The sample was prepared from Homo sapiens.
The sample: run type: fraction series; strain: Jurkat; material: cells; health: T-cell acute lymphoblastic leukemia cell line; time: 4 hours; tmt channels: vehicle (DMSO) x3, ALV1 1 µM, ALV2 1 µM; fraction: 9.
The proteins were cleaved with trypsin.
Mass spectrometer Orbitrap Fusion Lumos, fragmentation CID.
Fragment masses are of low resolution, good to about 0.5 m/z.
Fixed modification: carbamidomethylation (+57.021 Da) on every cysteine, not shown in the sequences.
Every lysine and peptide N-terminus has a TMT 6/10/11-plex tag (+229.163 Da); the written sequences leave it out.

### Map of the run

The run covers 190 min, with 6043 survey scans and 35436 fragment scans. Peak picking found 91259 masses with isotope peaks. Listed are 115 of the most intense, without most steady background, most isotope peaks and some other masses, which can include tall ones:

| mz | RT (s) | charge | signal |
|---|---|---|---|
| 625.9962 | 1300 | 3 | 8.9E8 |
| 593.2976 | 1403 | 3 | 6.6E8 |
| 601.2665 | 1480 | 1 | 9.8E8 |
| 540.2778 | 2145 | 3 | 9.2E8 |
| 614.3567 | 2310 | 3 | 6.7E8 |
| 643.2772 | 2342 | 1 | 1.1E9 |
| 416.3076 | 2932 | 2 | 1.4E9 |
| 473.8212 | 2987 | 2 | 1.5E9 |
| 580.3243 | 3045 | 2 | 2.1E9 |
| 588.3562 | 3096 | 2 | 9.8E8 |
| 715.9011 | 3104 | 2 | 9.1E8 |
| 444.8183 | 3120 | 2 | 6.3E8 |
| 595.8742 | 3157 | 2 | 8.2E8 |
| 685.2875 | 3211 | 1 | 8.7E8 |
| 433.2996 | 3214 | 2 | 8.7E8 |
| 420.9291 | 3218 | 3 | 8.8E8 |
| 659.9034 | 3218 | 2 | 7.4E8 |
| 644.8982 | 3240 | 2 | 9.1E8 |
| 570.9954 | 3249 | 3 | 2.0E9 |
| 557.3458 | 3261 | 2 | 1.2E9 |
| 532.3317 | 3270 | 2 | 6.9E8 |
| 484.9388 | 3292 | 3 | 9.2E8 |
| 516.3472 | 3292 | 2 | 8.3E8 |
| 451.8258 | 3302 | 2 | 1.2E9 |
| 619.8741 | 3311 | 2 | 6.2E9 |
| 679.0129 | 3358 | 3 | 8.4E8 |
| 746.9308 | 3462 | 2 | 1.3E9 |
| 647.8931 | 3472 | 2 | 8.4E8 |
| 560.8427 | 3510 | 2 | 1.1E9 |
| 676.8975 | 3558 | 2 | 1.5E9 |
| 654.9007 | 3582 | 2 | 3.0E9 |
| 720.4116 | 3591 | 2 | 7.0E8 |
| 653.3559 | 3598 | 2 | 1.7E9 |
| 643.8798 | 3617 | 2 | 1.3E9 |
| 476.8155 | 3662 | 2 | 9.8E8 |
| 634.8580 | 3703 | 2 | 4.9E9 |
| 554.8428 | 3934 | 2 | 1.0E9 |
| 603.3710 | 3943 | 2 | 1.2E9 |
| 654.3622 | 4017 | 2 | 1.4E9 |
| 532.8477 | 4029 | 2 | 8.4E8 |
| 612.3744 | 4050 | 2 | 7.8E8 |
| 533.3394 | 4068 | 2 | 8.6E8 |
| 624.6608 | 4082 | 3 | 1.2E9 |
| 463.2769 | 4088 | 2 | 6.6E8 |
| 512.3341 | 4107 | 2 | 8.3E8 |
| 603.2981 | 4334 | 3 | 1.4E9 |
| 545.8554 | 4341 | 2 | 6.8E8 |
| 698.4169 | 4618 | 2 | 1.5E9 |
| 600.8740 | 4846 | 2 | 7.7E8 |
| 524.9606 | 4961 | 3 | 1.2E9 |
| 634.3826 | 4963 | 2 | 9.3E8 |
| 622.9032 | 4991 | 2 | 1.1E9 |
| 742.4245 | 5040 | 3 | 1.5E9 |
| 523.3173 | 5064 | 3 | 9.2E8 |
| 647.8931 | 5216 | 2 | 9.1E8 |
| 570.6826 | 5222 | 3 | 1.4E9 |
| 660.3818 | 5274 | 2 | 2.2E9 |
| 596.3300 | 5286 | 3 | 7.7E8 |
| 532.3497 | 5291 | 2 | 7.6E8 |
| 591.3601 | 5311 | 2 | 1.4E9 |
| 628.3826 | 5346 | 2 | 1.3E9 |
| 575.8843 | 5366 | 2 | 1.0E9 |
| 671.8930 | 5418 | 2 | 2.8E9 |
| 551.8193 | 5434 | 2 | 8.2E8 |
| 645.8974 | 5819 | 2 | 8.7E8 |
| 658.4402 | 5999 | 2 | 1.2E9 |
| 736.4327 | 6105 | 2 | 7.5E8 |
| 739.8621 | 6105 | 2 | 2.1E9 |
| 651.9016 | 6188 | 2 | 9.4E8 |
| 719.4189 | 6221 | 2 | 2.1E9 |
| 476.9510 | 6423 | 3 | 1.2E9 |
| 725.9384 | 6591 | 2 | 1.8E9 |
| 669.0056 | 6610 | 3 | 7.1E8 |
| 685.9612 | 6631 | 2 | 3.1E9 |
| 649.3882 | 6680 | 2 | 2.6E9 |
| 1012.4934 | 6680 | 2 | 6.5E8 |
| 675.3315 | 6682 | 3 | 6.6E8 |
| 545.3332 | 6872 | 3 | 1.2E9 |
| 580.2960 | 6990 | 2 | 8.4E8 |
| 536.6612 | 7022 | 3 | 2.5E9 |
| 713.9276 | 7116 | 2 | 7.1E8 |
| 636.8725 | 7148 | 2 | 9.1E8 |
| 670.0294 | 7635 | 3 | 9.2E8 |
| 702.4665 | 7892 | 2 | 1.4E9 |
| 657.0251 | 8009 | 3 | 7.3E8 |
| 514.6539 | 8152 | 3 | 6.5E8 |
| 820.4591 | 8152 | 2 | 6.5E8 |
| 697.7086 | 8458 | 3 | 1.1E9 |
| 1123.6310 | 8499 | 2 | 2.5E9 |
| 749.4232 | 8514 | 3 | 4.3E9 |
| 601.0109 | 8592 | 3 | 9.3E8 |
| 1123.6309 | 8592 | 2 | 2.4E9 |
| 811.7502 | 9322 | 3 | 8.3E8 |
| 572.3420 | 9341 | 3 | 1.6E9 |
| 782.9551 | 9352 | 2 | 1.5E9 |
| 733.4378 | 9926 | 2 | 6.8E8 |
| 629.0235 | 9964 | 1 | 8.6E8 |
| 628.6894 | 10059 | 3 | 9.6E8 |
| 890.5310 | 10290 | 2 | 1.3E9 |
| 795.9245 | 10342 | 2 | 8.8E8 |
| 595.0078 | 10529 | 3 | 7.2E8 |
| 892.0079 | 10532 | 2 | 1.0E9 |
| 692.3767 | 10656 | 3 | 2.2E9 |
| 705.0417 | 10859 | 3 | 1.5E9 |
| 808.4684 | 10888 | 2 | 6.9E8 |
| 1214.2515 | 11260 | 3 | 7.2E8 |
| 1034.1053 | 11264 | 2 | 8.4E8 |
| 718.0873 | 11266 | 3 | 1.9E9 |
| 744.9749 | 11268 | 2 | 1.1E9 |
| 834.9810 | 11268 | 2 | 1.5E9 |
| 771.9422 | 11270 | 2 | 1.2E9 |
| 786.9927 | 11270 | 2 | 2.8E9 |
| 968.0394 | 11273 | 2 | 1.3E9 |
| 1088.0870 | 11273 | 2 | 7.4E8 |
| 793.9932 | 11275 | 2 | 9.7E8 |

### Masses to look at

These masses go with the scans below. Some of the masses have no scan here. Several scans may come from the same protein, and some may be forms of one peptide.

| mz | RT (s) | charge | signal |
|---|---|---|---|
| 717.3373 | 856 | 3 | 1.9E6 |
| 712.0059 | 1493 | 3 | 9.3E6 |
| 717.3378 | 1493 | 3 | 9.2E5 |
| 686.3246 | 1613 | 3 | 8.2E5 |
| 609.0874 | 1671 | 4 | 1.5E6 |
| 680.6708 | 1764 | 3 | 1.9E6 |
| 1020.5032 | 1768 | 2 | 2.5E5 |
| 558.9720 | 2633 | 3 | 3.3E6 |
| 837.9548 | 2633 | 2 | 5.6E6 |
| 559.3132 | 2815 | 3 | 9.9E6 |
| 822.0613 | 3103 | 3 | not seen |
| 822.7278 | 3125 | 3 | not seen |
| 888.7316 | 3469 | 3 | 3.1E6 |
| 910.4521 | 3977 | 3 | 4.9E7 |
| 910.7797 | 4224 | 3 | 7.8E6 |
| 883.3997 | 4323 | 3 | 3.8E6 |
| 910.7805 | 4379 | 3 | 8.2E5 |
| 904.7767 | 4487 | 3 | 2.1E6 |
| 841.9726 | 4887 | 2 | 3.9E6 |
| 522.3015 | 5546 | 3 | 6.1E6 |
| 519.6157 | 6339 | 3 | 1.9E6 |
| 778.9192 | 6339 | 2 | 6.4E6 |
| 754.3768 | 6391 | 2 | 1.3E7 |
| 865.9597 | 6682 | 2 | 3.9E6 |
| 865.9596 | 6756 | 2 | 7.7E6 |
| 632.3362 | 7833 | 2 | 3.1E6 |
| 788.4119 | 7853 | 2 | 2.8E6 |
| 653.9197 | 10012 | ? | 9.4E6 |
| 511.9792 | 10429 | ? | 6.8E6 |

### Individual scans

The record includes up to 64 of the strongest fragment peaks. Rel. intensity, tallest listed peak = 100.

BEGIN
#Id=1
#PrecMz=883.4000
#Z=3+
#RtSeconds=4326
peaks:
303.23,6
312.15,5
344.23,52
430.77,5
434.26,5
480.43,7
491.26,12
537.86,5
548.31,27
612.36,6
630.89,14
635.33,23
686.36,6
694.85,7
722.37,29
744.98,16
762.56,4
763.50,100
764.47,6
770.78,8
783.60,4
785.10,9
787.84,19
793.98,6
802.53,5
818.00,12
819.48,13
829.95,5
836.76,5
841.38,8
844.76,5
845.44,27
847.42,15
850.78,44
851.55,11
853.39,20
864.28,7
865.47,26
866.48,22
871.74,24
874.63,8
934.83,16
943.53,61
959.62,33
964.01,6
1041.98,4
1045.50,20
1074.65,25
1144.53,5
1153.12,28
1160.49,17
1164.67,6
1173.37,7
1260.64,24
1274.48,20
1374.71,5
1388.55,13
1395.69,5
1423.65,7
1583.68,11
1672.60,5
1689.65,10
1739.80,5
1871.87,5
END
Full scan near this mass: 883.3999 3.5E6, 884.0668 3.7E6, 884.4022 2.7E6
Peak assignments: 303.23 (y2), 344.23 (b1), 430.77 (b6(2+)), 434.26 (y3), 480.43 (b7(2+)), 491.26 (y4), 537.86 (b8(2+)), 548.31 (y5), 630.89 (b9(2+)), 635.33 (y6), 694.85 (y12(2+)), 722.37 (y7), 744.98 (b11(2+)), 763.50 (b5), 764.47 (b5 isotope), 787.84 (y13(2+)), 802.53 (b12(2+)), 845.44 (y14(2+)), 865.47 (y8-NH3), 943.53 (y16(2+)), 959.62 (b7), 964.01 (b14(2+)), 1041.98 (b16-H2O(2+)), 1045.50 (y9), 1074.65 (b8), 1153.12 (y20(2+)), 1160.49 (y10), 1164.67 (b19-H2O(2+)), 1260.64 (b9), 1274.48 (y11), 1374.71 (b10), 1388.55 (y12), 1672.60 (y14-NH3), 1689.65 (y14)
Sequences that fit: {"NPPPQPVDWNNDYCSSGGMQR": "99%"}
Source protein: Thymocyte selection-associated high mobility group box protein TOX (TOX, O94900)

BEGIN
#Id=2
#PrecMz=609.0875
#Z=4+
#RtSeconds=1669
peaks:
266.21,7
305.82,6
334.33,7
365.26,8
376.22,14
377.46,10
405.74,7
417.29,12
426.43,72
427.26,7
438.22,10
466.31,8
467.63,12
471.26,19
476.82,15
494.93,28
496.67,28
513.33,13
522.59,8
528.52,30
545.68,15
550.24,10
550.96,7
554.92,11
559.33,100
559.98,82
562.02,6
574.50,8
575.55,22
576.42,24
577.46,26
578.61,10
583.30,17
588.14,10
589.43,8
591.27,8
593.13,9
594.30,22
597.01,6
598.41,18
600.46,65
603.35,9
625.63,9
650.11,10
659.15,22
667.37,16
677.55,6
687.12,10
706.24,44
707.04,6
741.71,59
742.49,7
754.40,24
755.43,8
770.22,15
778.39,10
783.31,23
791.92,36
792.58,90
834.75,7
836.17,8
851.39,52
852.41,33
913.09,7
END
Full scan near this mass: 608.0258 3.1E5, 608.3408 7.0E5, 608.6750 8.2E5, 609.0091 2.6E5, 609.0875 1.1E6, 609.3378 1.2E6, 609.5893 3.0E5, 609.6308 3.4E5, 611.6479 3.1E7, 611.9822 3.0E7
Peak assignments: 305.82 (y5(2+)), 334.33 (y6(2+)), 376.22 (y3), 426.43 (y8(2+)), 476.82 (y9(2+)), 513.33 (y4), 559.33 (b3), 562.02 (y11(2+)), 598.41 (b4-H2O), 659.15 (y13(2+)), 667.37 (y6), 706.24 (b10(2+)), 741.71 (b11(2+)), 754.40 (y7), 755.43 (y7 isotope), 791.92 (b12(2+)), 851.39 (y8), 852.41 (y8 isotope)
Sequences that fit: {"SLEGSGKPPVATPSGPHSNR": "99%"}
Source protein: Tastin (TROAP, Q12815)

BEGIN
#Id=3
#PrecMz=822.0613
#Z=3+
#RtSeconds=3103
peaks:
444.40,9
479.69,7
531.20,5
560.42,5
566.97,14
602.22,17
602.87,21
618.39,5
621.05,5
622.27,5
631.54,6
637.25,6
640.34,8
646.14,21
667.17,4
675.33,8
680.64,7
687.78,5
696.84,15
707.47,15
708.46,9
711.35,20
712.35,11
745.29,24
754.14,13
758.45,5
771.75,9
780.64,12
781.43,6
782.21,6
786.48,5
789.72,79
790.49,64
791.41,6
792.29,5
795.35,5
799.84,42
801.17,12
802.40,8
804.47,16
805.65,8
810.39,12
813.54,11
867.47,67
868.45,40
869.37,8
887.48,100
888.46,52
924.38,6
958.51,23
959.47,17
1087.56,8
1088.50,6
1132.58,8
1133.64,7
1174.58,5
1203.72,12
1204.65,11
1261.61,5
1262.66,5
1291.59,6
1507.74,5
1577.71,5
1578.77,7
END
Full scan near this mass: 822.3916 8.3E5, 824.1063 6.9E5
Peak assignments: 444.40 (y9(2+)), 479.69 (y10(2+)), 560.42 (b4), 566.97 (b9(2+)), 618.39 (y6), 631.54 (y13(2+)), 646.14 (b11(2+)), 675.33 (y7), 707.47 (b5), 708.46 (b5 isotope), 754.14 (b13(2+)), 780.64 (b14-H2O(2+)), 789.72 (b14(2+)), 799.84 (y17(2+)), 867.47 (b6), 868.45 (b6 isotope), 887.48 (y9), 888.46 (y9 isotope), 958.51 (y10), 959.47 (y10 isotope), 1087.56 (y11), 1088.50 (y11 isotope), 1132.58 (b9), 1133.64 (b9 isotope), 1174.58 (y12), 1203.72 (b10), 1204.65 (b10 isotope), 1261.61 (y13), 1262.66 (y13 isotope), 1577.71 (b14)
Sequences that fit: {"ASTAFCPPAASSEAPDGPSSTAR": "99%"}
Source protein: Membrane-associated phosphatidylinositol transfer protein 1 (PITPNM1, O00562)

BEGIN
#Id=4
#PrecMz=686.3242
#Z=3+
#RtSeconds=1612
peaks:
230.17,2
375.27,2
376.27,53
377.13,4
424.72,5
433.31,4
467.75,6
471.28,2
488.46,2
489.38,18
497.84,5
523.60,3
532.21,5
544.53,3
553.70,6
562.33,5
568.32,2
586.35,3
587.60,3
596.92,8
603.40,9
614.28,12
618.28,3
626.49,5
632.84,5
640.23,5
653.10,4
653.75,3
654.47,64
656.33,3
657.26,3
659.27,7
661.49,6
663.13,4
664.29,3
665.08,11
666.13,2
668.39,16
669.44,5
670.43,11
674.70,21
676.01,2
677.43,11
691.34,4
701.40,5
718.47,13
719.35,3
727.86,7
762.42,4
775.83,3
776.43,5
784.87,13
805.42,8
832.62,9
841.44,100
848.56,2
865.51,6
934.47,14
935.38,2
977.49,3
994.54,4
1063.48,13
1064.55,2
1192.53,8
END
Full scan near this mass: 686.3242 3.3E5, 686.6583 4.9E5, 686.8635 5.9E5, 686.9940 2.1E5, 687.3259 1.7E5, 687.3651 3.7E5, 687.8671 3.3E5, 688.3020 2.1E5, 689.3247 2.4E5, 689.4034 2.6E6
Peak assignments: 376.27 (y1), 377.13 (y1 isotope), 433.31 (y5(2+)), 467.75 (b6(2+)), 489.38 (y2), 497.84 (y6(2+)), 532.21 (b7(2+)), 596.92 (b8(2+)), 603.40 (y3), 670.43 (b9(2+)), 691.34 (b4), 701.40 (y4-NH3), 718.47 (y4), 719.35 (y4 isotope), 727.86 (b10(2+)), 784.87 (b11(2+)), 805.42 (b5), 832.62 (b12-H2O(2+)), 841.44 (b12(2+)), 865.51 (y5), 934.47 (b6), 935.38 (b6 isotope), 977.49 (y6-NH3), 994.54 (y6), 1063.48 (b7), 1064.55 (b7 isotope), 1192.53 (b8)
Sequences that fit: {"ATCENEEEM[+15.9949]DNLK": "99%"}
Source protein: Integrin alpha-4 (ITGA4, P13612)

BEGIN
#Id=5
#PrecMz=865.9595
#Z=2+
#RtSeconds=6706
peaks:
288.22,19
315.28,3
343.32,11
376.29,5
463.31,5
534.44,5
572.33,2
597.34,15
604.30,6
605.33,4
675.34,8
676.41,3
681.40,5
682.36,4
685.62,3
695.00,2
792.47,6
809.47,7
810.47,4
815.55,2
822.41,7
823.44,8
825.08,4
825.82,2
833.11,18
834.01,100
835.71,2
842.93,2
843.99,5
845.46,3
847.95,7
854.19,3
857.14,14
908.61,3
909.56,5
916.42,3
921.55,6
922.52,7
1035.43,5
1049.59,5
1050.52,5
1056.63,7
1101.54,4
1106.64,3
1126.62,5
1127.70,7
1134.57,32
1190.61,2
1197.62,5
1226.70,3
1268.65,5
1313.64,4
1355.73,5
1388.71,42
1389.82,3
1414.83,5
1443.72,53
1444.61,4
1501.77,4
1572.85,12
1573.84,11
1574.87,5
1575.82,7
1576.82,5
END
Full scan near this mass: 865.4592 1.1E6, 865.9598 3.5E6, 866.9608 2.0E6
Peak assignments: 288.22 (y2), 315.28 (a1), 343.32 (b1), 597.34 (y5), 695.00 (y13(2+)), 815.55 (b6), 857.14 (precursor-H2O(2+)), 916.42 (y8), 1035.43 (b8), 1106.64 (a9), 1134.57 (b9), 1190.61 (y11), 1388.71 (y13), 1389.82 (y13 isotope), 1443.72 (b12), 1444.61 (b12 isotope)
Sequences that fit: {"LPTGGCYGVPPDLR": "90%"}
Source protein: Integrin alpha-4 (ITGA4, P13612)

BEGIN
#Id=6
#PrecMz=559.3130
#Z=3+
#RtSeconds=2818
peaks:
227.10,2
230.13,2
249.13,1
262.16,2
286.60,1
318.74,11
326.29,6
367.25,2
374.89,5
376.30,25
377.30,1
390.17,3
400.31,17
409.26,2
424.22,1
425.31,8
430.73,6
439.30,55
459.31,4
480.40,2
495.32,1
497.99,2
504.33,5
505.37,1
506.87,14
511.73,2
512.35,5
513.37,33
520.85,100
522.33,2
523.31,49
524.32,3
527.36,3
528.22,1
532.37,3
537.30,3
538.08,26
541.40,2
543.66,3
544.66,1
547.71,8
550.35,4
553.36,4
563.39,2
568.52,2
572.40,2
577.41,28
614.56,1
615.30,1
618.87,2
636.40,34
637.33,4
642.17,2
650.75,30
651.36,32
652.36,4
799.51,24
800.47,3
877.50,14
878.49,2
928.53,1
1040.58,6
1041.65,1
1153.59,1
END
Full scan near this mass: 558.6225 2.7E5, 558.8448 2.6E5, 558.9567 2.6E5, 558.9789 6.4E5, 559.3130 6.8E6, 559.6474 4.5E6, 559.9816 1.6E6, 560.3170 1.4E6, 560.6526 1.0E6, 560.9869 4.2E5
Peak assignments: 262.16 (y2(2+)), 318.74 (y3(2+)), 326.29 (b4(2+)), 374.89 (b5(2+)), 376.30 (y1), 377.30 (y1 isotope), 400.31 (y4(2+)), 439.30 (b6(2+)), 504.33 (y6-H2O(2+)), 513.37 (y6(2+)), 520.85 (b7(2+)), 523.31 (y2), 524.32 (y2 isotope), 537.30 (b3), 553.36 (precursor-H2O(3+)), 577.41 (b8(2+)), 636.40 (y3), 637.33 (y3 isotope), 650.75 (b9(2+)), 651.36 (b4), 652.36 (b4 isotope), 799.51 (y4), 800.47 (y4 isotope), 877.50 (b6), 878.49 (b6 isotope), 928.53 (y5), 1040.58 (b7), 1041.65 (b7 isotope)
Sequences that fit: {"HIGNPEYLM[+15.9949]K": "99%"}
Source protein: Centrosomal protein of 41 kDa (CEP41, Q9BYV8)

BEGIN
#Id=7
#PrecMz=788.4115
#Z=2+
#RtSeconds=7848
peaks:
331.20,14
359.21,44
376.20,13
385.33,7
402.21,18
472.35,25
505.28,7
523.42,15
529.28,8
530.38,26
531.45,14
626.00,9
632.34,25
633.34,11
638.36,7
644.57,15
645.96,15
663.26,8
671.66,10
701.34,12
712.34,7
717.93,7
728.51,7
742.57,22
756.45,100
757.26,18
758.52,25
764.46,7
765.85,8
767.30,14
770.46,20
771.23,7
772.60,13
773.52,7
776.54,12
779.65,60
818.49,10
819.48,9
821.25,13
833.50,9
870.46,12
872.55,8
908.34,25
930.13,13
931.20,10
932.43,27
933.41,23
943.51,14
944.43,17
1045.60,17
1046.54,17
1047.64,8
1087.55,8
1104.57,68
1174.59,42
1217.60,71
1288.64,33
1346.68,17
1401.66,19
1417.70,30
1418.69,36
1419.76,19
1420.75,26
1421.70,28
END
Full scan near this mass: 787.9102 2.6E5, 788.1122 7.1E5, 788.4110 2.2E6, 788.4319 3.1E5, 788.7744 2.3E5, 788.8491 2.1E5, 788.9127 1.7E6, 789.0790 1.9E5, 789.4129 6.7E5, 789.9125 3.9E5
Peak assignments: 331.20 (a1), 359.21 (b1), 385.33 (y3-NH3), 402.21 (y3), 472.35 (b2), 632.34 (b3), 633.34 (b3 isotope), 758.52 (y6), 779.65 (precursor-H2O(2+)), 818.49 (b4), 932.43 (b5), 944.43 (y7), 1045.60 (b6), 1087.55 (y8-NH3), 1104.57 (y8), 1174.59 (b7), 1217.60 (y9), 1288.64 (b8), 1401.66 (b9)
Sequences that fit: {"EICWNLQ[+0.9840]NIR": "75%", "EICWN[+0.9840]LQNIR": "20%"}
Source protein: Serrate RNA effector molecule homolog (SRRT, Q9BXP5)

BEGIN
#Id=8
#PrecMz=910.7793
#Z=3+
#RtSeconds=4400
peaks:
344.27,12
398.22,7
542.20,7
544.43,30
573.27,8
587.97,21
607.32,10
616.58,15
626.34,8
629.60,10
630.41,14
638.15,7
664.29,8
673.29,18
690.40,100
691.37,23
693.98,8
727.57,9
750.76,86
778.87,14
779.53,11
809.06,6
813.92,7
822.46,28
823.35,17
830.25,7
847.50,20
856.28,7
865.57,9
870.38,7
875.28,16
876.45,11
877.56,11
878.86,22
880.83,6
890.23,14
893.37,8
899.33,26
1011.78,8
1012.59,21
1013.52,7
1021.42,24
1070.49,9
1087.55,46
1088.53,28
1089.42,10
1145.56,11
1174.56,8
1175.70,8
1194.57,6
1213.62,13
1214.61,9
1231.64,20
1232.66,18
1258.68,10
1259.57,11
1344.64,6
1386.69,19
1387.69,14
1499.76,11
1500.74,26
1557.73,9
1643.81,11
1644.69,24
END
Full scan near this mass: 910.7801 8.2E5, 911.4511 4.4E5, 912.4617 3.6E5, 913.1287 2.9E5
Peak assignments: 344.27 (b1), 544.43 (y8(2+)), 573.27 (b8(2+)), 587.97 (y9(2+)), 607.32 (y10-H2O(2+)), 616.58 (y10(2+)), 626.34 (b4), 673.29 (y11(2+) or y4-NH3), 690.40 (y4), 691.37 (y4 isotope), 693.98 (b10(2+)), 727.57 (b5), 750.76 (b11(2+)), 778.87 (b12(2+)), 822.46 (b13(2+)), 870.38 (b6-NH3), 1021.42 (b17(2+)), 1070.49 (y8-NH3), 1087.55 (y8), 1088.53 (y8 isotope), 1145.56 (b8 or y19(2+)), 1174.56 (y9), 1231.64 (y10), 1232.66 (y10 isotope), 1258.68 (b9), 1344.64 (y11), 1386.69 (b10), 1387.69 (b10 isotope), 1499.76 (b11), 1643.81 (b13)
Sequences that fit: {"NPGQTCEQ[+0.9840]LQLGSPNGEPCGK": "90%"}
Source protein: Integrin alpha-4 (ITGA4, P13612)

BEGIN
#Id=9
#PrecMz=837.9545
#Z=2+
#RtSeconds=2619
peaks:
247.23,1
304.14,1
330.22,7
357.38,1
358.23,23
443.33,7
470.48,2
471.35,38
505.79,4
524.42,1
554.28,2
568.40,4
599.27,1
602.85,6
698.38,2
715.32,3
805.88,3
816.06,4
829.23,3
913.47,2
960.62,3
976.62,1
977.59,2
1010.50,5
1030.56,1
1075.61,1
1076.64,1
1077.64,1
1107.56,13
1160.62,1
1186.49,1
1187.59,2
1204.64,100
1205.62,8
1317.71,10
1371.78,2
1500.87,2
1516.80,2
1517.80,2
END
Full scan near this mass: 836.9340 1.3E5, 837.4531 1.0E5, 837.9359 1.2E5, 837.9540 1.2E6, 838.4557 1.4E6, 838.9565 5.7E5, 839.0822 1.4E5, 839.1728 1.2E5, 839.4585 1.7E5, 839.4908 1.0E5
Peak assignments: 304.14 (y2), 330.22 (a1), 358.23 (b1), 443.33 (a2), 471.35 (b2), 505.79 (y9(2+)), 568.40 (b3), 602.85 (y11(2+)), 715.32 (y6), 960.62 (b7), 1010.50 (y9), 1107.56 (y10), 1204.64 (y11), 1205.62 (y11 isotope), 1317.71 (y12), 1371.78 (b11), 1500.87 (b12)
Sequences that fit: {"QLPPPPTPANEER": "99%"}
Source protein: Actin nucleation-promoting factor WAS (WAS, P42768)

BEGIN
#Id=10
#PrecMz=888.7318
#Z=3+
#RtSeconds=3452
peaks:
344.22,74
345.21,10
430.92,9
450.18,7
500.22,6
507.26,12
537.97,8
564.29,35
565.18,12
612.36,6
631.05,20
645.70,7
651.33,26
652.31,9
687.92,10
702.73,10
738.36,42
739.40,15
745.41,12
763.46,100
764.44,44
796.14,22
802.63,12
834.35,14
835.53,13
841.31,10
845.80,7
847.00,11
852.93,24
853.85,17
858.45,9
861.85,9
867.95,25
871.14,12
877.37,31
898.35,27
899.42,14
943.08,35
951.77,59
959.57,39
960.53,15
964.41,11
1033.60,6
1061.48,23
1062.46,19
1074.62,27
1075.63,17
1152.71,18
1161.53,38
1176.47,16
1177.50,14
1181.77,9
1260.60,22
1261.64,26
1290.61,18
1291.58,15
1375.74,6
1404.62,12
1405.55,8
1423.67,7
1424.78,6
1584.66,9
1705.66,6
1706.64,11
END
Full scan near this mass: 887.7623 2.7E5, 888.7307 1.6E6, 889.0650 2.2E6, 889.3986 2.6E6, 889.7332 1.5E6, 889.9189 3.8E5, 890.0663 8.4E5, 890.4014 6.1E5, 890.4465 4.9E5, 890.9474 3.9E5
Relative to scan 1, the neutral mass is about 16.00 Da heavier. The peaks in common include scan 1's b6(2+), b7, b8, b8(2+), b9, b9(2+), b12(2+) and b14(2+). Shifted by that mass: that scan's y3 to 450.18, y4 to 507.26, y5 to 564.29, y6 to 651.33, y7 to 738.36.
Peak assignments: 344.22 (b1), 430.92 (b6(2+)), 450.18 (y3), 507.26 (y4), 537.97 (b8(2+)), 564.29 (y5), 565.18 (y5 isotope), 631.05 (b9(2+)), 645.70 (y11(2+)), 651.33 (y6), 652.31 (y6 isotope), 687.92 (b10(2+)), 702.73 (y12(2+)), 738.36 (y7), 739.40 (y7 isotope), 763.46 (b5), 764.44 (b5 isotope), 796.14 (y13(2+)), 802.63 (b12(2+)), 898.35 (y8), 899.42 (y8 isotope), 951.77 (y16(2+)), 959.57 (b7), 960.53 (b7 isotope), 964.41 (b14(2+)), 1061.48 (y9), 1062.46 (y9 isotope), 1074.62 (b8), 1075.63 (b8 isotope), 1176.47 (y10), 1177.50 (y10 isotope), 1181.77 (b19(2+)), 1260.60 (b9), 1290.61 (y11), 1291.58 (y11 isotope), 1404.62 (y12), 1405.55 (y12 isotope), 1705.66 (y14)
Sequences that fit: {"NPPPQPVDWNNDYCSSGGM[+15.9949]QR": "99%"}
Source protein: Thymocyte selection-associated high mobility group box protein TOX (TOX, O94900)

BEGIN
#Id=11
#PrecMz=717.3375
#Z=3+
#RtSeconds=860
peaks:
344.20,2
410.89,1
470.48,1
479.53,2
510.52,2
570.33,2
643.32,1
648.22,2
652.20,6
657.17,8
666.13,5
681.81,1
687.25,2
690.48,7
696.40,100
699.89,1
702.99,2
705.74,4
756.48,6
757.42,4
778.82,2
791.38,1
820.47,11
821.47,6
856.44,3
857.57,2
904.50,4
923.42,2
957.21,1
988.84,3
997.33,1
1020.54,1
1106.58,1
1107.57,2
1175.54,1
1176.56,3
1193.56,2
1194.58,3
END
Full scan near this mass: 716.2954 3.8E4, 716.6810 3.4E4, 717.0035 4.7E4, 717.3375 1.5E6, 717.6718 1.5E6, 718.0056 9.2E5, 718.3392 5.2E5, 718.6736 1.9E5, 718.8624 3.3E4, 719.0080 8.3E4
Peak assignments: 479.53 (y8(2+)), 570.33 (b3), 666.13 (b10(2+)), 820.47 (y7), 821.47 (y7 isotope), 856.44 (b6), 857.57 (b6 isotope), 923.42 (b15(2+)), 1176.56 (b9-NH3), 1193.56 (b9)
Sequences that fit: {"NPEGTQYSSHPQM[+15.9949]AAMR": "60%", "NPEGTQYSSHPQMAAM[+15.9949]R": "35%"}
Source protein: Thymocyte selection-associated high mobility group box protein TOX (TOX, O94900)

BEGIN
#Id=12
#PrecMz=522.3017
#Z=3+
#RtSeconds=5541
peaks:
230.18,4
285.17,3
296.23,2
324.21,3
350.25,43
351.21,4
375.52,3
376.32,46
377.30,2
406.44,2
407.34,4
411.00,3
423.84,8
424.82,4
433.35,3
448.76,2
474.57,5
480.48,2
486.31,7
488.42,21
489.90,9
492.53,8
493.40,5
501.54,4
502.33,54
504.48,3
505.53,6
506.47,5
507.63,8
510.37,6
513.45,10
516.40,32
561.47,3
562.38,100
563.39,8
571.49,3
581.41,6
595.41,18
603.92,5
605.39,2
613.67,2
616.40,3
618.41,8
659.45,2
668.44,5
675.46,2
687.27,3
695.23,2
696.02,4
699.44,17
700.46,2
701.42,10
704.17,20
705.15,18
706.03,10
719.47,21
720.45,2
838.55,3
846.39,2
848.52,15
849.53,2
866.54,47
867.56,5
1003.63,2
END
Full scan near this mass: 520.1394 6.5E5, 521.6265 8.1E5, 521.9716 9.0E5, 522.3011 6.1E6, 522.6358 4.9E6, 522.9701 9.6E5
Peak assignments: 350.25 (y3(2+)), 376.32 (y1), 377.30 (y1 isotope), 423.84 (y4(2+)), 502.33 (b7(2+)), 516.40 (precursor-H2O(3+)), 562.38 (y2), 563.39 (y2 isotope), 595.41 (b8(2+)), 618.41 (b4), 699.44 (y3), 700.46 (y3 isotope), 701.42 (b5-H2O), 719.47 (b5), 720.45 (b5 isotope), 848.52 (b6-H2O), 849.53 (b6-H2O isotope), 866.54 (b6), 867.56 (b6 isotope), 1003.63 (b7)
Sequences that fit: {"STSLTFHWK": "99%"}
Source protein: Sentrin-specific protease 3 (SENP3, Q9H4L4)

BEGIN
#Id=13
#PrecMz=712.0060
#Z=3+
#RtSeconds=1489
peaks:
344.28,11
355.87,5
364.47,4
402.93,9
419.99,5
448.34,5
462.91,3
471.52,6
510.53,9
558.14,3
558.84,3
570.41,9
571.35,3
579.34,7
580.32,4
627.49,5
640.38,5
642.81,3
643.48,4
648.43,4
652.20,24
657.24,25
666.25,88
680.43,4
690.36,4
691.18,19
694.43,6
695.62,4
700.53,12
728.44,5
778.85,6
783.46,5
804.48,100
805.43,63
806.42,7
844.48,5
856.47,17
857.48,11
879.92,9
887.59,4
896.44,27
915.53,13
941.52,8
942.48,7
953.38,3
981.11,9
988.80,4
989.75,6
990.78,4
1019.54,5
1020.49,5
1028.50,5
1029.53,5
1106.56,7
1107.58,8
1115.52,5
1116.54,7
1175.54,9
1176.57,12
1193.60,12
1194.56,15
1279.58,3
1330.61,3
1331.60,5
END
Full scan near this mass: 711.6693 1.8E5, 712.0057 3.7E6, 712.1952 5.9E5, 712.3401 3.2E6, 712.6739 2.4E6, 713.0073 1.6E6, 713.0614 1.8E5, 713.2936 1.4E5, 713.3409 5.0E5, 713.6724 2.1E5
Peak assignments: 344.28 (b1), 402.93 (y7(2+)), 448.34 (y4), 471.52 (y8(2+)), 510.53 (b7(2+)), 570.41 (b3), 571.35 (b3 isotope), 579.34 (y5), 580.32 (y5 isotope), 627.49 (b4), 666.25 (b10(2+)), 690.36 (y6-NH3), 700.53 (a5), 728.44 (b5), 804.48 (y7), 805.43 (y7 isotope), 856.47 (b6), 857.48 (b6 isotope), 941.52 (y8), 1019.54 (b7), 1028.50 (y9), 1106.56 (b8), 1115.52 (y10), 1175.54 (b9-H2O), 1176.57 (b9-NH3), 1193.60 (b9), 1330.61 (b10)
Sequences that fit: {"NPEGTQYSSHPQMAAMR": "99%"}
Source protein: Thymocyte selection-associated high mobility group box protein TOX (TOX, O94900)

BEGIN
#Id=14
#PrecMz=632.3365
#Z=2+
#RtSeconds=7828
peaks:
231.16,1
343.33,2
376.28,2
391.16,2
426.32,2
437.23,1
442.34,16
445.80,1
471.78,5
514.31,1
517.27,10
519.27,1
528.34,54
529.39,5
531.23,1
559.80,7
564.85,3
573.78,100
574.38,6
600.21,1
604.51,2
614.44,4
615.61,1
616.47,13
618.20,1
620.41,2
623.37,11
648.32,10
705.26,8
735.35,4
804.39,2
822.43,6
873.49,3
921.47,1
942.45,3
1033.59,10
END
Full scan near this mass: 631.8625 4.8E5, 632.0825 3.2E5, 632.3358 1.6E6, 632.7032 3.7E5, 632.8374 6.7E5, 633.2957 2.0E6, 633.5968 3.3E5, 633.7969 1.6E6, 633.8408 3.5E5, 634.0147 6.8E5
Peak assignments: 231.16 (y2), 343.33 (b1), 442.34 (b2), 529.39 (b3), 616.47 (b4), 623.37 (precursor-H2O(2+)), 648.32 (y5), 735.35 (y6), 804.39 (y7-H2O), 822.43 (y7), 873.49 (b6), 1033.59 (b7)
Sequences that fit: {"LVSSPCCIV": "99%"}
Source protein: Heat shock protein HSP 90-beta (HSP90AB1, P08238) (or a close relative)

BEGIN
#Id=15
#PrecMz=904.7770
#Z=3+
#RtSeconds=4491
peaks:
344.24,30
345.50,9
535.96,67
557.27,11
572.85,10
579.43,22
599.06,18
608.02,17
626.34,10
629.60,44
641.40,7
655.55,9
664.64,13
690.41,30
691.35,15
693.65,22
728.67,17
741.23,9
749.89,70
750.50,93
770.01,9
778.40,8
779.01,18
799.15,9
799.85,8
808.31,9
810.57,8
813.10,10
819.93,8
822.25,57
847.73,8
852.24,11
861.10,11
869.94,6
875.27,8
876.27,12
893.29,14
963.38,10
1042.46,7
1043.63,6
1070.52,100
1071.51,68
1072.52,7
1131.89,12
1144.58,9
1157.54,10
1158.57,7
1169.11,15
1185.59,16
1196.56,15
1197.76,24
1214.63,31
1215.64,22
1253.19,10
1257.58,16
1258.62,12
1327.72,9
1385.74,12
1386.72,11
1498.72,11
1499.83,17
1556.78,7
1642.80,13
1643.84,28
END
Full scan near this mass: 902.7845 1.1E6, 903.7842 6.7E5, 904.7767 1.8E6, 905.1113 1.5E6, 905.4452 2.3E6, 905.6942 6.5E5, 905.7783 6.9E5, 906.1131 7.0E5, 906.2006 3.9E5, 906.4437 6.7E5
Against scan 8, the neutral mass is about 18.01 Da lighter. Shared peaks include that scan's b1, b4, b8(2+), b10(2+), b12(2+), b13(2+) and y4. Shifted by that mass, divided by the ion's charge: scan 8's y9(2+) to 579.43, y10(2+) to 608.02.
Peak assignments: 344.24 (b1), 535.96 (y8(2+)), 572.85 (b8(2+)), 579.43 (y9(2+)), 608.02 (y10(2+)), 626.34 (b4), 629.60 (b9(2+)), 655.55 (y11-H2O(2+)), 664.64 (y11(2+)), 690.41 (y4), 691.35 (y4 isotope), 693.65 (b10(2+)), 728.67 (y12(2+)), 749.89 (b11(2+)), 778.40 (b12(2+)), 813.10 (b13-H2O(2+)), 822.25 (b13(2+)), 1070.52 (y8), 1071.51 (y8 isotope), 1144.58 (b8), 1157.54 (y9), 1158.57 (y9 isotope), 1169.11 (b20(2+)), 1196.56 (y10-H2O), 1214.63 (y10), 1215.64 (y10 isotope), 1257.58 (b9), 1258.62 (b9 isotope), 1327.72 (y11), 1385.74 (b10), 1386.72 (b10 isotope), 1498.72 (b11), 1642.80 (b13)
Sequences that fit: {"NPGQTCEQLQLGSPN[-17.0265]GEPCGK": "75%"}
Source protein: Integrin alpha-4 (ITGA4, P13612), if the peptide is right

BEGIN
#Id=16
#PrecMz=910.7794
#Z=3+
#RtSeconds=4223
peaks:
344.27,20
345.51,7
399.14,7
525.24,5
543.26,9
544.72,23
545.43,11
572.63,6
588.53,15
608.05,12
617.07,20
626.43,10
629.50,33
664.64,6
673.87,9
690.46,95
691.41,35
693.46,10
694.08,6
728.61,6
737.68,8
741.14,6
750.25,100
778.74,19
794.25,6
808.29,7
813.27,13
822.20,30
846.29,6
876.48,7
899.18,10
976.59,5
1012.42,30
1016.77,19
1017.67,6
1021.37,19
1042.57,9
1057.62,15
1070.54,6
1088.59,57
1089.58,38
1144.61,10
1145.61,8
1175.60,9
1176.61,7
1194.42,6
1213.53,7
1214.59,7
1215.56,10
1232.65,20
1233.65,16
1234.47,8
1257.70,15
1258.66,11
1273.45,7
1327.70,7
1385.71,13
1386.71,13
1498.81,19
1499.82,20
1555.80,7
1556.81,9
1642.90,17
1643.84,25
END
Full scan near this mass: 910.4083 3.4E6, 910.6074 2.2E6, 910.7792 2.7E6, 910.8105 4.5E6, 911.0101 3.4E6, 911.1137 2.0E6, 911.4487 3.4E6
The same precursor as scan 8, but 3 min earlier. A modification may sit on another residue here, which would move the fragments between the two sites. Shared peaks include that scan's b1, b4, b12(2+), b13(2+), b17(2+), y4 and y10(2+).
Peak assignments: 344.27 (b1), 588.53 (y9(2+)), 608.05 (y10-H2O(2+)), 617.07 (y10(2+)), 626.43 (b4), 629.50 (b9(2+)), 690.46 (y4), 691.41 (y4 isotope), 693.46 (b10(2+)), 728.61 (y12-H2O(2+)), 737.68 (y12(2+)), 741.14 (b11-H2O(2+)), 750.25 (b11(2+)), 778.74 (b12(2+)), 794.25 (y13(2+)), 822.20 (b13(2+)), 876.48 (y6), 1012.42 (b17-H2O(2+)), 1021.37 (b17(2+)), 1070.54 (y8-H2O), 1088.59 (y8), 1089.58 (y8 isotope), 1144.61 (b8), 1175.60 (y9), 1176.61 (y9 isotope), 1194.42 (y20(2+)), 1214.59 (y10-H2O), 1232.65 (y10), 1233.65 (y10 isotope), 1257.70 (b9), 1258.66 (b9 isotope), 1327.70 (y11-H2O), 1385.71 (b10), 1386.71 (b10 isotope), 1498.81 (b11), 1499.82 (b11 isotope), 1555.80 (b12), 1556.81 (b12 isotope), 1642.90 (b13)
Sequences that fit: {"NPGQTCEQLQLGSPN[+0.9840]GEPCGK": "95%"}
Source protein: Integrin alpha-4 (ITGA4, P13612)

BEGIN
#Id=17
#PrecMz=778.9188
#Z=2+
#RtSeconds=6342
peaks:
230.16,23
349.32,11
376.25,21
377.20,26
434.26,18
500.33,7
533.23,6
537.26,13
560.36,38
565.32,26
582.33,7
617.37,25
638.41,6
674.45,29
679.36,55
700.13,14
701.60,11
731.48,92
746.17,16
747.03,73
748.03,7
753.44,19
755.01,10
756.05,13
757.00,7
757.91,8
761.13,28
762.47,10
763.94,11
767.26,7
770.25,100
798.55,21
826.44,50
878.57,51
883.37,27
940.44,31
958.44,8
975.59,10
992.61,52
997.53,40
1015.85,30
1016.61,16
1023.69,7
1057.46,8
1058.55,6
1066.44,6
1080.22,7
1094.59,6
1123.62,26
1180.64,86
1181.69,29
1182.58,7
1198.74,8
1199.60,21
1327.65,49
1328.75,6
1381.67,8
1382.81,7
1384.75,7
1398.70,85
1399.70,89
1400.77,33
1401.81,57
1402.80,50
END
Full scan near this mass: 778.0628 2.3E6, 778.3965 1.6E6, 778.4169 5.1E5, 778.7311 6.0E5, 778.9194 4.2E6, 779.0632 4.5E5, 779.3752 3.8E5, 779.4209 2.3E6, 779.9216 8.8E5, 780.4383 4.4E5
Peak assignments: 349.32 (a1), 376.25 (y1), 377.20 (b1), 434.26 (b2), 537.26 (a3), 560.36 (y3), 565.32 (b3), 617.37 (y4), 674.45 (y5), 679.36 (b4), 731.48 (y6), 770.25 (precursor-H2O(2+)), 826.44 (b5), 878.57 (y7), 883.37 (b6), 940.44 (b7), 975.59 (y8-NH3), 992.61 (y8), 997.53 (b8), 1094.59 (b9), 1123.62 (y9), 1180.64 (y10)
Sequences that fit: {"FGMNFGGGPSK": "99%"}
Source protein: GRIP and coiled-coil domain-containing protein 1 (GCC1, Q96CN9)

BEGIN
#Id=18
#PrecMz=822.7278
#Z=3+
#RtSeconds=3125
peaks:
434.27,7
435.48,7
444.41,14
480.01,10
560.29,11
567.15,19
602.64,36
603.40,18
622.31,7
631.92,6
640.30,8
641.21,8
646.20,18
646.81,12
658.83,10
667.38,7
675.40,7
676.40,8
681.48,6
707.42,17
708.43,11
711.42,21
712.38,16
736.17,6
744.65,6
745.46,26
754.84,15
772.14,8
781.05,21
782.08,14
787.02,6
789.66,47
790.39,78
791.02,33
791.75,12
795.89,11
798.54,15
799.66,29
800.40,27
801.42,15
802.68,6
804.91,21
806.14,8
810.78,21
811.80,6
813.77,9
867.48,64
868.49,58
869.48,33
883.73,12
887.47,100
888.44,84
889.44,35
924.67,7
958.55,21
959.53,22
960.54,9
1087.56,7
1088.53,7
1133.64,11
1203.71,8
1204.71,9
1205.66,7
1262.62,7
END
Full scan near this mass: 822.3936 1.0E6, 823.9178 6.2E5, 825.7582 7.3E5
Peak assignments: 434.27 (y4), 444.41 (y9(2+)), 480.01 (y10(2+)), 560.29 (b4), 622.31 (y13-H2O(2+)), 646.20 (b11(2+)), 675.40 (y7), 707.42 (b5), 789.66 (b14(2+)), 790.39 (y8), 799.66 (y17(2+)), 867.48 (b6), 887.47 (y9), 958.55 (y10), 1087.56 (y11), 1203.71 (b10)
Sequences that fit: {"ASTAFCPPAASSEAPDGPSSTAR via the M+2 peak": "90%"}
Source protein: Membrane-associated phosphatidylinositol transfer protein 1 (PITPNM1, O00562)

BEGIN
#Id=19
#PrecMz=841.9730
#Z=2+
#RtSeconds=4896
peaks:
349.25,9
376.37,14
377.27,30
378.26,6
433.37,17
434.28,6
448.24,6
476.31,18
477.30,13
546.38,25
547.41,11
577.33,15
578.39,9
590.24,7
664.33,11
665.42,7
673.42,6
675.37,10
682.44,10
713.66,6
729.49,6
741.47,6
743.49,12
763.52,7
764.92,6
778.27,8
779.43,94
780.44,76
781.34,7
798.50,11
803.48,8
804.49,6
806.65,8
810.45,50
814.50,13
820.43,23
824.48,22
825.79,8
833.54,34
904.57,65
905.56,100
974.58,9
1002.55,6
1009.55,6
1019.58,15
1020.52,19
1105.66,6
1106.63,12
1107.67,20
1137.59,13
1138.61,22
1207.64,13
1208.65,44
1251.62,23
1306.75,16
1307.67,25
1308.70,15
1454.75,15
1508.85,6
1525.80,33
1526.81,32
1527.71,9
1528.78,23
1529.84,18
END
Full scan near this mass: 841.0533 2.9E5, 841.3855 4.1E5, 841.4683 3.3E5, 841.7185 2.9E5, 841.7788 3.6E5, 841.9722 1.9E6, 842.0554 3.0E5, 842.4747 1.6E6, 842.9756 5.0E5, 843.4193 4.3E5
Peak assignments: 349.25 (a1), 376.37 (y1), 377.27 (b1), 378.26 (b1 isotope), 433.37 (y2), 434.28 (y2 isotope), 448.24 (a2), 476.31 (b2), 546.38 (y3), 547.41 (y3 isotope), 577.33 (b3), 664.33 (b4), 675.37 (y4), 779.43 (b5), 803.48 (y5), 904.57 (y6), 1002.55 (y7-NH3), 1019.58 (y7), 1106.63 (y8), 1137.59 (b8), 1207.64 (y9), 1306.75 (y10), 1307.67 (b10), 1308.70 (b10 isotope)
Sequences that fit: {"FVTSN[+0.9840]TQELGK": "90%", "FVTSNTQ[+0.9840]ELGK": "5%"}
Source protein: Serrate RNA effector molecule homolog (SRRT, Q9BXP5)

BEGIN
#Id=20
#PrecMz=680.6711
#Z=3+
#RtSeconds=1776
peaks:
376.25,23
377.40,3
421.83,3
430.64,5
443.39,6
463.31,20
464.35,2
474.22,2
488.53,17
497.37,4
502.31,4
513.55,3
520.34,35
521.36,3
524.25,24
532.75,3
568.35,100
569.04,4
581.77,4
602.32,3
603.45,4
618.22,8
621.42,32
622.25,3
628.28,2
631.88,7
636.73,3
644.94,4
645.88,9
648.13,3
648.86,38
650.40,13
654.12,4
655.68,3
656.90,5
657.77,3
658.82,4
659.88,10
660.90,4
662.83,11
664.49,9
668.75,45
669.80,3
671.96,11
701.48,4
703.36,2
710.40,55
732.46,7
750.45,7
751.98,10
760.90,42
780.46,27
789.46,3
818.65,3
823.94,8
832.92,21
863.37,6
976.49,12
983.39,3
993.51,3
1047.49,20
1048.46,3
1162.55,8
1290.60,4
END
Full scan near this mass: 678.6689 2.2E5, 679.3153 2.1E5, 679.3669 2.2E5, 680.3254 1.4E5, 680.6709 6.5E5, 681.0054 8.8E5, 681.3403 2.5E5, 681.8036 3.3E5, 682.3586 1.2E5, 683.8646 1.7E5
Peak assignments: 376.25 (y1), 377.40 (y1 isotope), 463.31 (y2), 464.35 (y2 isotope), 497.37 (y7(2+)), 502.31 (y3-H2O), 520.34 (y3), 521.36 (y3 isotope), 532.75 (y8(2+)), 581.77 (b8(2+)), 602.32 (b3), 603.45 (y4-H2O), 621.42 (y4), 622.25 (y4 isotope), 645.88 (b9(2+)), 703.36 (b4), 710.40 (b10(2+)), 732.46 (y5-H2O), 750.45 (y5), 751.98 (b11-H2O(2+)), 760.90 (b11(2+)), 780.46 (b12-H2O(2+)), 789.46 (b12(2+)), 823.94 (b13-H2O(2+)), 863.37 (b5), 976.49 (b6), 993.51 (y7), 1047.49 (b7), 1048.46 (b7 isotope), 1162.55 (b8), 1290.60 (b9)
Sequences that fit: {"ENETCLADQETGSK": "99%"}
Source protein: Zinc finger protein 280D (ZNF280D, Q6N043)

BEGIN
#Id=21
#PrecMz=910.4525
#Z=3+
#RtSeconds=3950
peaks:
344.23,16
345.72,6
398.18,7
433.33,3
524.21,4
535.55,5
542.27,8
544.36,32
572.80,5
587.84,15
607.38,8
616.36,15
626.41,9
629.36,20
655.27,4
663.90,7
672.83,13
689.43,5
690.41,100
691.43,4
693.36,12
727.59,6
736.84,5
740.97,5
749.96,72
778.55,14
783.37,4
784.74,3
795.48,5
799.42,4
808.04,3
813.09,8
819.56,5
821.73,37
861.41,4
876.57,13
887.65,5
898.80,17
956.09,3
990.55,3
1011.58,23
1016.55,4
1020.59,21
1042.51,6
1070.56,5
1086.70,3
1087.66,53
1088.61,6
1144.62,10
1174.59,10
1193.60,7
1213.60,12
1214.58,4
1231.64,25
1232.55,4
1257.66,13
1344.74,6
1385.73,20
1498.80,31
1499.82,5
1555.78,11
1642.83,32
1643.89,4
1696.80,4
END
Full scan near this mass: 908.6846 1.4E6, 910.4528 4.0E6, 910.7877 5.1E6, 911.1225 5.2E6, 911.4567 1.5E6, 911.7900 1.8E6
Relative to scan 8, the neutral mass is about 0.98 Da lighter. The peaks in common include that scan's y4, y8, y8(2+), y9, y9(2+), y10, y10(2+) and y11.
Peak assignments: 344.23 (b1), 345.72 (y4(2+)), 433.33 (y2), 544.36 (y8(2+)), 587.84 (y9(2+)), 607.38 (y10-H2O(2+)), 616.36 (y10(2+)), 626.41 (b4), 629.36 (b9(2+)), 663.90 (y11-H2O(2+)), 672.83 (y11(2+)), 690.41 (y4), 691.43 (y4 isotope), 693.36 (b10(2+)), 736.84 (y12(2+)), 740.97 (b11-H2O(2+)), 749.96 (b11(2+)), 778.55 (b12(2+)), 813.09 (b13-H2O(2+)), 819.56 (y5), 821.73 (b13(2+)), 876.57 (y6), 956.09 (b16(2+)), 990.55 (y7), 1011.58 (b17-H2O(2+)), 1016.55 (b7), 1020.59 (b17(2+)), 1070.56 (y8-NH3), 1087.66 (y8), 1088.61 (y8 isotope), 1144.62 (b8), 1174.59 (y9), 1193.60 (y20(2+)), 1213.60 (y10-H2O), 1231.64 (y10), 1232.55 (y10 isotope), 1257.66 (b9), 1344.74 (y11), 1385.73 (b10), 1498.80 (b11), 1499.82 (b11 isotope), 1555.78 (b12), 1642.83 (b13), 1643.89 (b13 isotope)
Sequences that fit: {"NPGQTCEQLQLGSPNGEPCGK": "99%"}
Source protein: Integrin alpha-4 (ITGA4, P13612)

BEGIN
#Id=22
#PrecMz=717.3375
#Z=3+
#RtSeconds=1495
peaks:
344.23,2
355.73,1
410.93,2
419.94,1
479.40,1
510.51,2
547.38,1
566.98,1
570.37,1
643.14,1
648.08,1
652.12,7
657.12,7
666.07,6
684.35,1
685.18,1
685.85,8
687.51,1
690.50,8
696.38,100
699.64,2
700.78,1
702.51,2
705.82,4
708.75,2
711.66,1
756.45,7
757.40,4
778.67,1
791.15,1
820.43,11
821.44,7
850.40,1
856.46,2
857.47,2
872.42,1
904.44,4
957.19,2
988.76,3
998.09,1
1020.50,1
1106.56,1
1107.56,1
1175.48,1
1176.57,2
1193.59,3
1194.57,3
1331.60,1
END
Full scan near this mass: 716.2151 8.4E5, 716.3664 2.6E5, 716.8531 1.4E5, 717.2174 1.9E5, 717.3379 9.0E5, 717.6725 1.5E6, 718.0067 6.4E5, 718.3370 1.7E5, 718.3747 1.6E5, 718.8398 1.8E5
Compared with scan 13, the neutral mass is about 15.99 Da heavier. The peaks in common include that scan's b1, b6, b8, b9 and b10(2+). Shifted by that mass: scan 13's y7 to 820.43.
Peak assignments: 344.23 (b1), 666.07 (b10(2+)), 820.43 (y7), 821.44 (y7 isotope), 856.46 (b6), 988.76 (b16(2+)), 1106.56 (b8), 1193.59 (b9)
Sequences that fit: {"NPEGTQYSSHPQM[+15.9949]AAMR": "55%", "NPEGTQYSSHPQMAAM[+15.9949]R": "45%"}
Source protein: Thymocyte selection-associated high mobility group box protein TOX (TOX, O94900)

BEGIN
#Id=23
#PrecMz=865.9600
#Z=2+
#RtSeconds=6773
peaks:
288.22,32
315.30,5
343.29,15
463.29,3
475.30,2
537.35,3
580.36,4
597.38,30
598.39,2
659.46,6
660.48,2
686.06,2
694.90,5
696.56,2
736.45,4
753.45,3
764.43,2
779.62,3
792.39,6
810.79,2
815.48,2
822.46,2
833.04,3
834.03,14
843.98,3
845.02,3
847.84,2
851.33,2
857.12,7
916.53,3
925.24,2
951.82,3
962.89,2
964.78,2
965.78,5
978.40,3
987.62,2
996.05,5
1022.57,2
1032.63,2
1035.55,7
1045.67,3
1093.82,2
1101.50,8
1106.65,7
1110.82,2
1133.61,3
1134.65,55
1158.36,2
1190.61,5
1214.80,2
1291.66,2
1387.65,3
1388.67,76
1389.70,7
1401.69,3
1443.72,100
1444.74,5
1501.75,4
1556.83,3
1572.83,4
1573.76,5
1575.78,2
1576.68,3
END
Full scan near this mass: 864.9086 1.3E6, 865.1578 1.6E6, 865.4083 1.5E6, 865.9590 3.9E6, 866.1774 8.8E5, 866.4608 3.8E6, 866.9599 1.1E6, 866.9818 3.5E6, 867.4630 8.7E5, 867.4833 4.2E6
The same precursor as scan 5. The peaks in common include that scan's b9, b12, y2, y5, y8, y11, y13 and y13(2+).
Peak assignments: 288.22 (y2), 315.30 (a1), 343.29 (b1), 597.38 (y5), 598.39 (b4), 694.90 (y13(2+)), 736.45 (y7-NH3), 753.45 (y7), 815.48 (b6), 857.12 (precursor-H2O(2+)), 916.53 (y8), 978.40 (b7), 1035.55 (b8), 1106.65 (a9), 1133.61 (y10), 1134.65 (b9), 1190.61 (y11), 1291.66 (y12), 1388.67 (y13), 1389.70 (y13 isotope), 1443.72 (b12), 1444.74 (b12 isotope), 1556.83 (b13)
Sequences that fit: {"LPTGGCYGVPPDLR": "99%"}
Source protein: Integrin alpha-4 (ITGA4, P13612)

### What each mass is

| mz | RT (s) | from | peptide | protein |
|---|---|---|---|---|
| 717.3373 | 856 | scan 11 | NPEGTQYSSHPQM[+15.9949]AAMR (site uncertain) | TOX |
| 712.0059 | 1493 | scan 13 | NPEGTQYSSHPQMAAMR | TOX |
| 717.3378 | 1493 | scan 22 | NPEGTQYSSHPQM[+15.9949]AAMR (site uncertain) | TOX |
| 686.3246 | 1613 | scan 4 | ATCENEEEM[+15.9949]DNLK | ITGA4 |
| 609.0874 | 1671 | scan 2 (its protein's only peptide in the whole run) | SLEGSGKPPVATPSGPHSNR | TROAP (rests on one peptide) |
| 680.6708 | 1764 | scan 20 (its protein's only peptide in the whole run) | ENETCLADQETGSK | ZNF280D (rests on one peptide) |
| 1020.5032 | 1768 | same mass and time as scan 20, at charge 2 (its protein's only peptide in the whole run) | ENETCLADQETGSK | ZNF280D (rests on one peptide) |
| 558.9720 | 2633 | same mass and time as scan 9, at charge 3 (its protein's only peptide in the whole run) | QLPPPPTPANEER | WAS (rests on one peptide) |
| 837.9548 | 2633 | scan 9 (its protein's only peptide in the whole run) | QLPPPPTPANEER | WAS (rests on one peptide) |
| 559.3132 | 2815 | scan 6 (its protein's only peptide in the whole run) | HIGNPEYLM[+15.9949]K | CEP41 (rests on one peptide) |
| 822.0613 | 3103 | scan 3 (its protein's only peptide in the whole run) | ASTAFCPPAASSEAPDGPSSTAR | PITPNM1 (rests on one peptide) |
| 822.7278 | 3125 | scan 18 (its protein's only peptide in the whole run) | ASTAFCPPAASSEAPDGPSSTAR via the M+2 peak | PITPNM1 (rests on one peptide) |
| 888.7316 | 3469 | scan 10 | NPPPQPVDWNNDYCSSGGM[+15.9949]QR | TOX |
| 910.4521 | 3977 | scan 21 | NPGQTCEQLQLGSPNGEPCGK | ITGA4 |
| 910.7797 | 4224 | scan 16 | NPGQTCEQLQLGSPN[+0.9840]GEPCGK | ITGA4 |
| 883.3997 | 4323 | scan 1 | NPPPQPVDWNNDYCSSGGMQR | TOX |
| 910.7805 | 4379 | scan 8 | NPGQTCEQ[+0.9840]LQLGSPNGEPCGK | ITGA4 |
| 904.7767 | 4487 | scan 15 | NPGQTCEQLQLGSPN[-17.0265]GEPCGK (uncertain) | ITGA4, if the peptide is right |
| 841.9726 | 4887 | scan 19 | FVTSN[+0.9840]TQELGK (site uncertain) | SRRT |
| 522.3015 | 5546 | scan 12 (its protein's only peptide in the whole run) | STSLTFHWK | SENP3 (rests on one peptide) |
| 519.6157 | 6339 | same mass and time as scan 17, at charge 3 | FGMNFGGGPSK | GCC1 |
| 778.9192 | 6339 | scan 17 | FGMNFGGGPSK | GCC1 |
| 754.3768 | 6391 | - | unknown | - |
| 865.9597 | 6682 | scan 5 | LPTGGCYGVPPDLR | ITGA4 |
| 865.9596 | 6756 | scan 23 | LPTGGCYGVPPDLR | ITGA4 |
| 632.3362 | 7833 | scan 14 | LVSSPCCIV | HSP90AB1 (or a close relative) |
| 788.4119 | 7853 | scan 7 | EICWNLQ[+0.9840]NIR (site uncertain) | SRRT |
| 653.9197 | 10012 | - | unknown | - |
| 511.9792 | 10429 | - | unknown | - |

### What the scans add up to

- Scans 1, 10, 11, 13 and 22: 2 peptides of Thymocyte selection-associated high mobility group box protein TOX (TOX, O94900). These scans cover residues 143-159 and 499-519 of its 526 residues.
- Scans 4, 5, 8, 16, 21 and 23: 3 peptides of Integrin alpha-4 (ITGA4, P13612). These scans cover residues 96-116, 160-173 and 748-760 of its 1032 residues. Scan 15 may belong here too.
- Scans 7 and 19: 2 peptides of Serrate RNA effector molecule homolog (SRRT, Q9BXP5). These scans cover residues 477-486 and 700-710 of its 876 residues.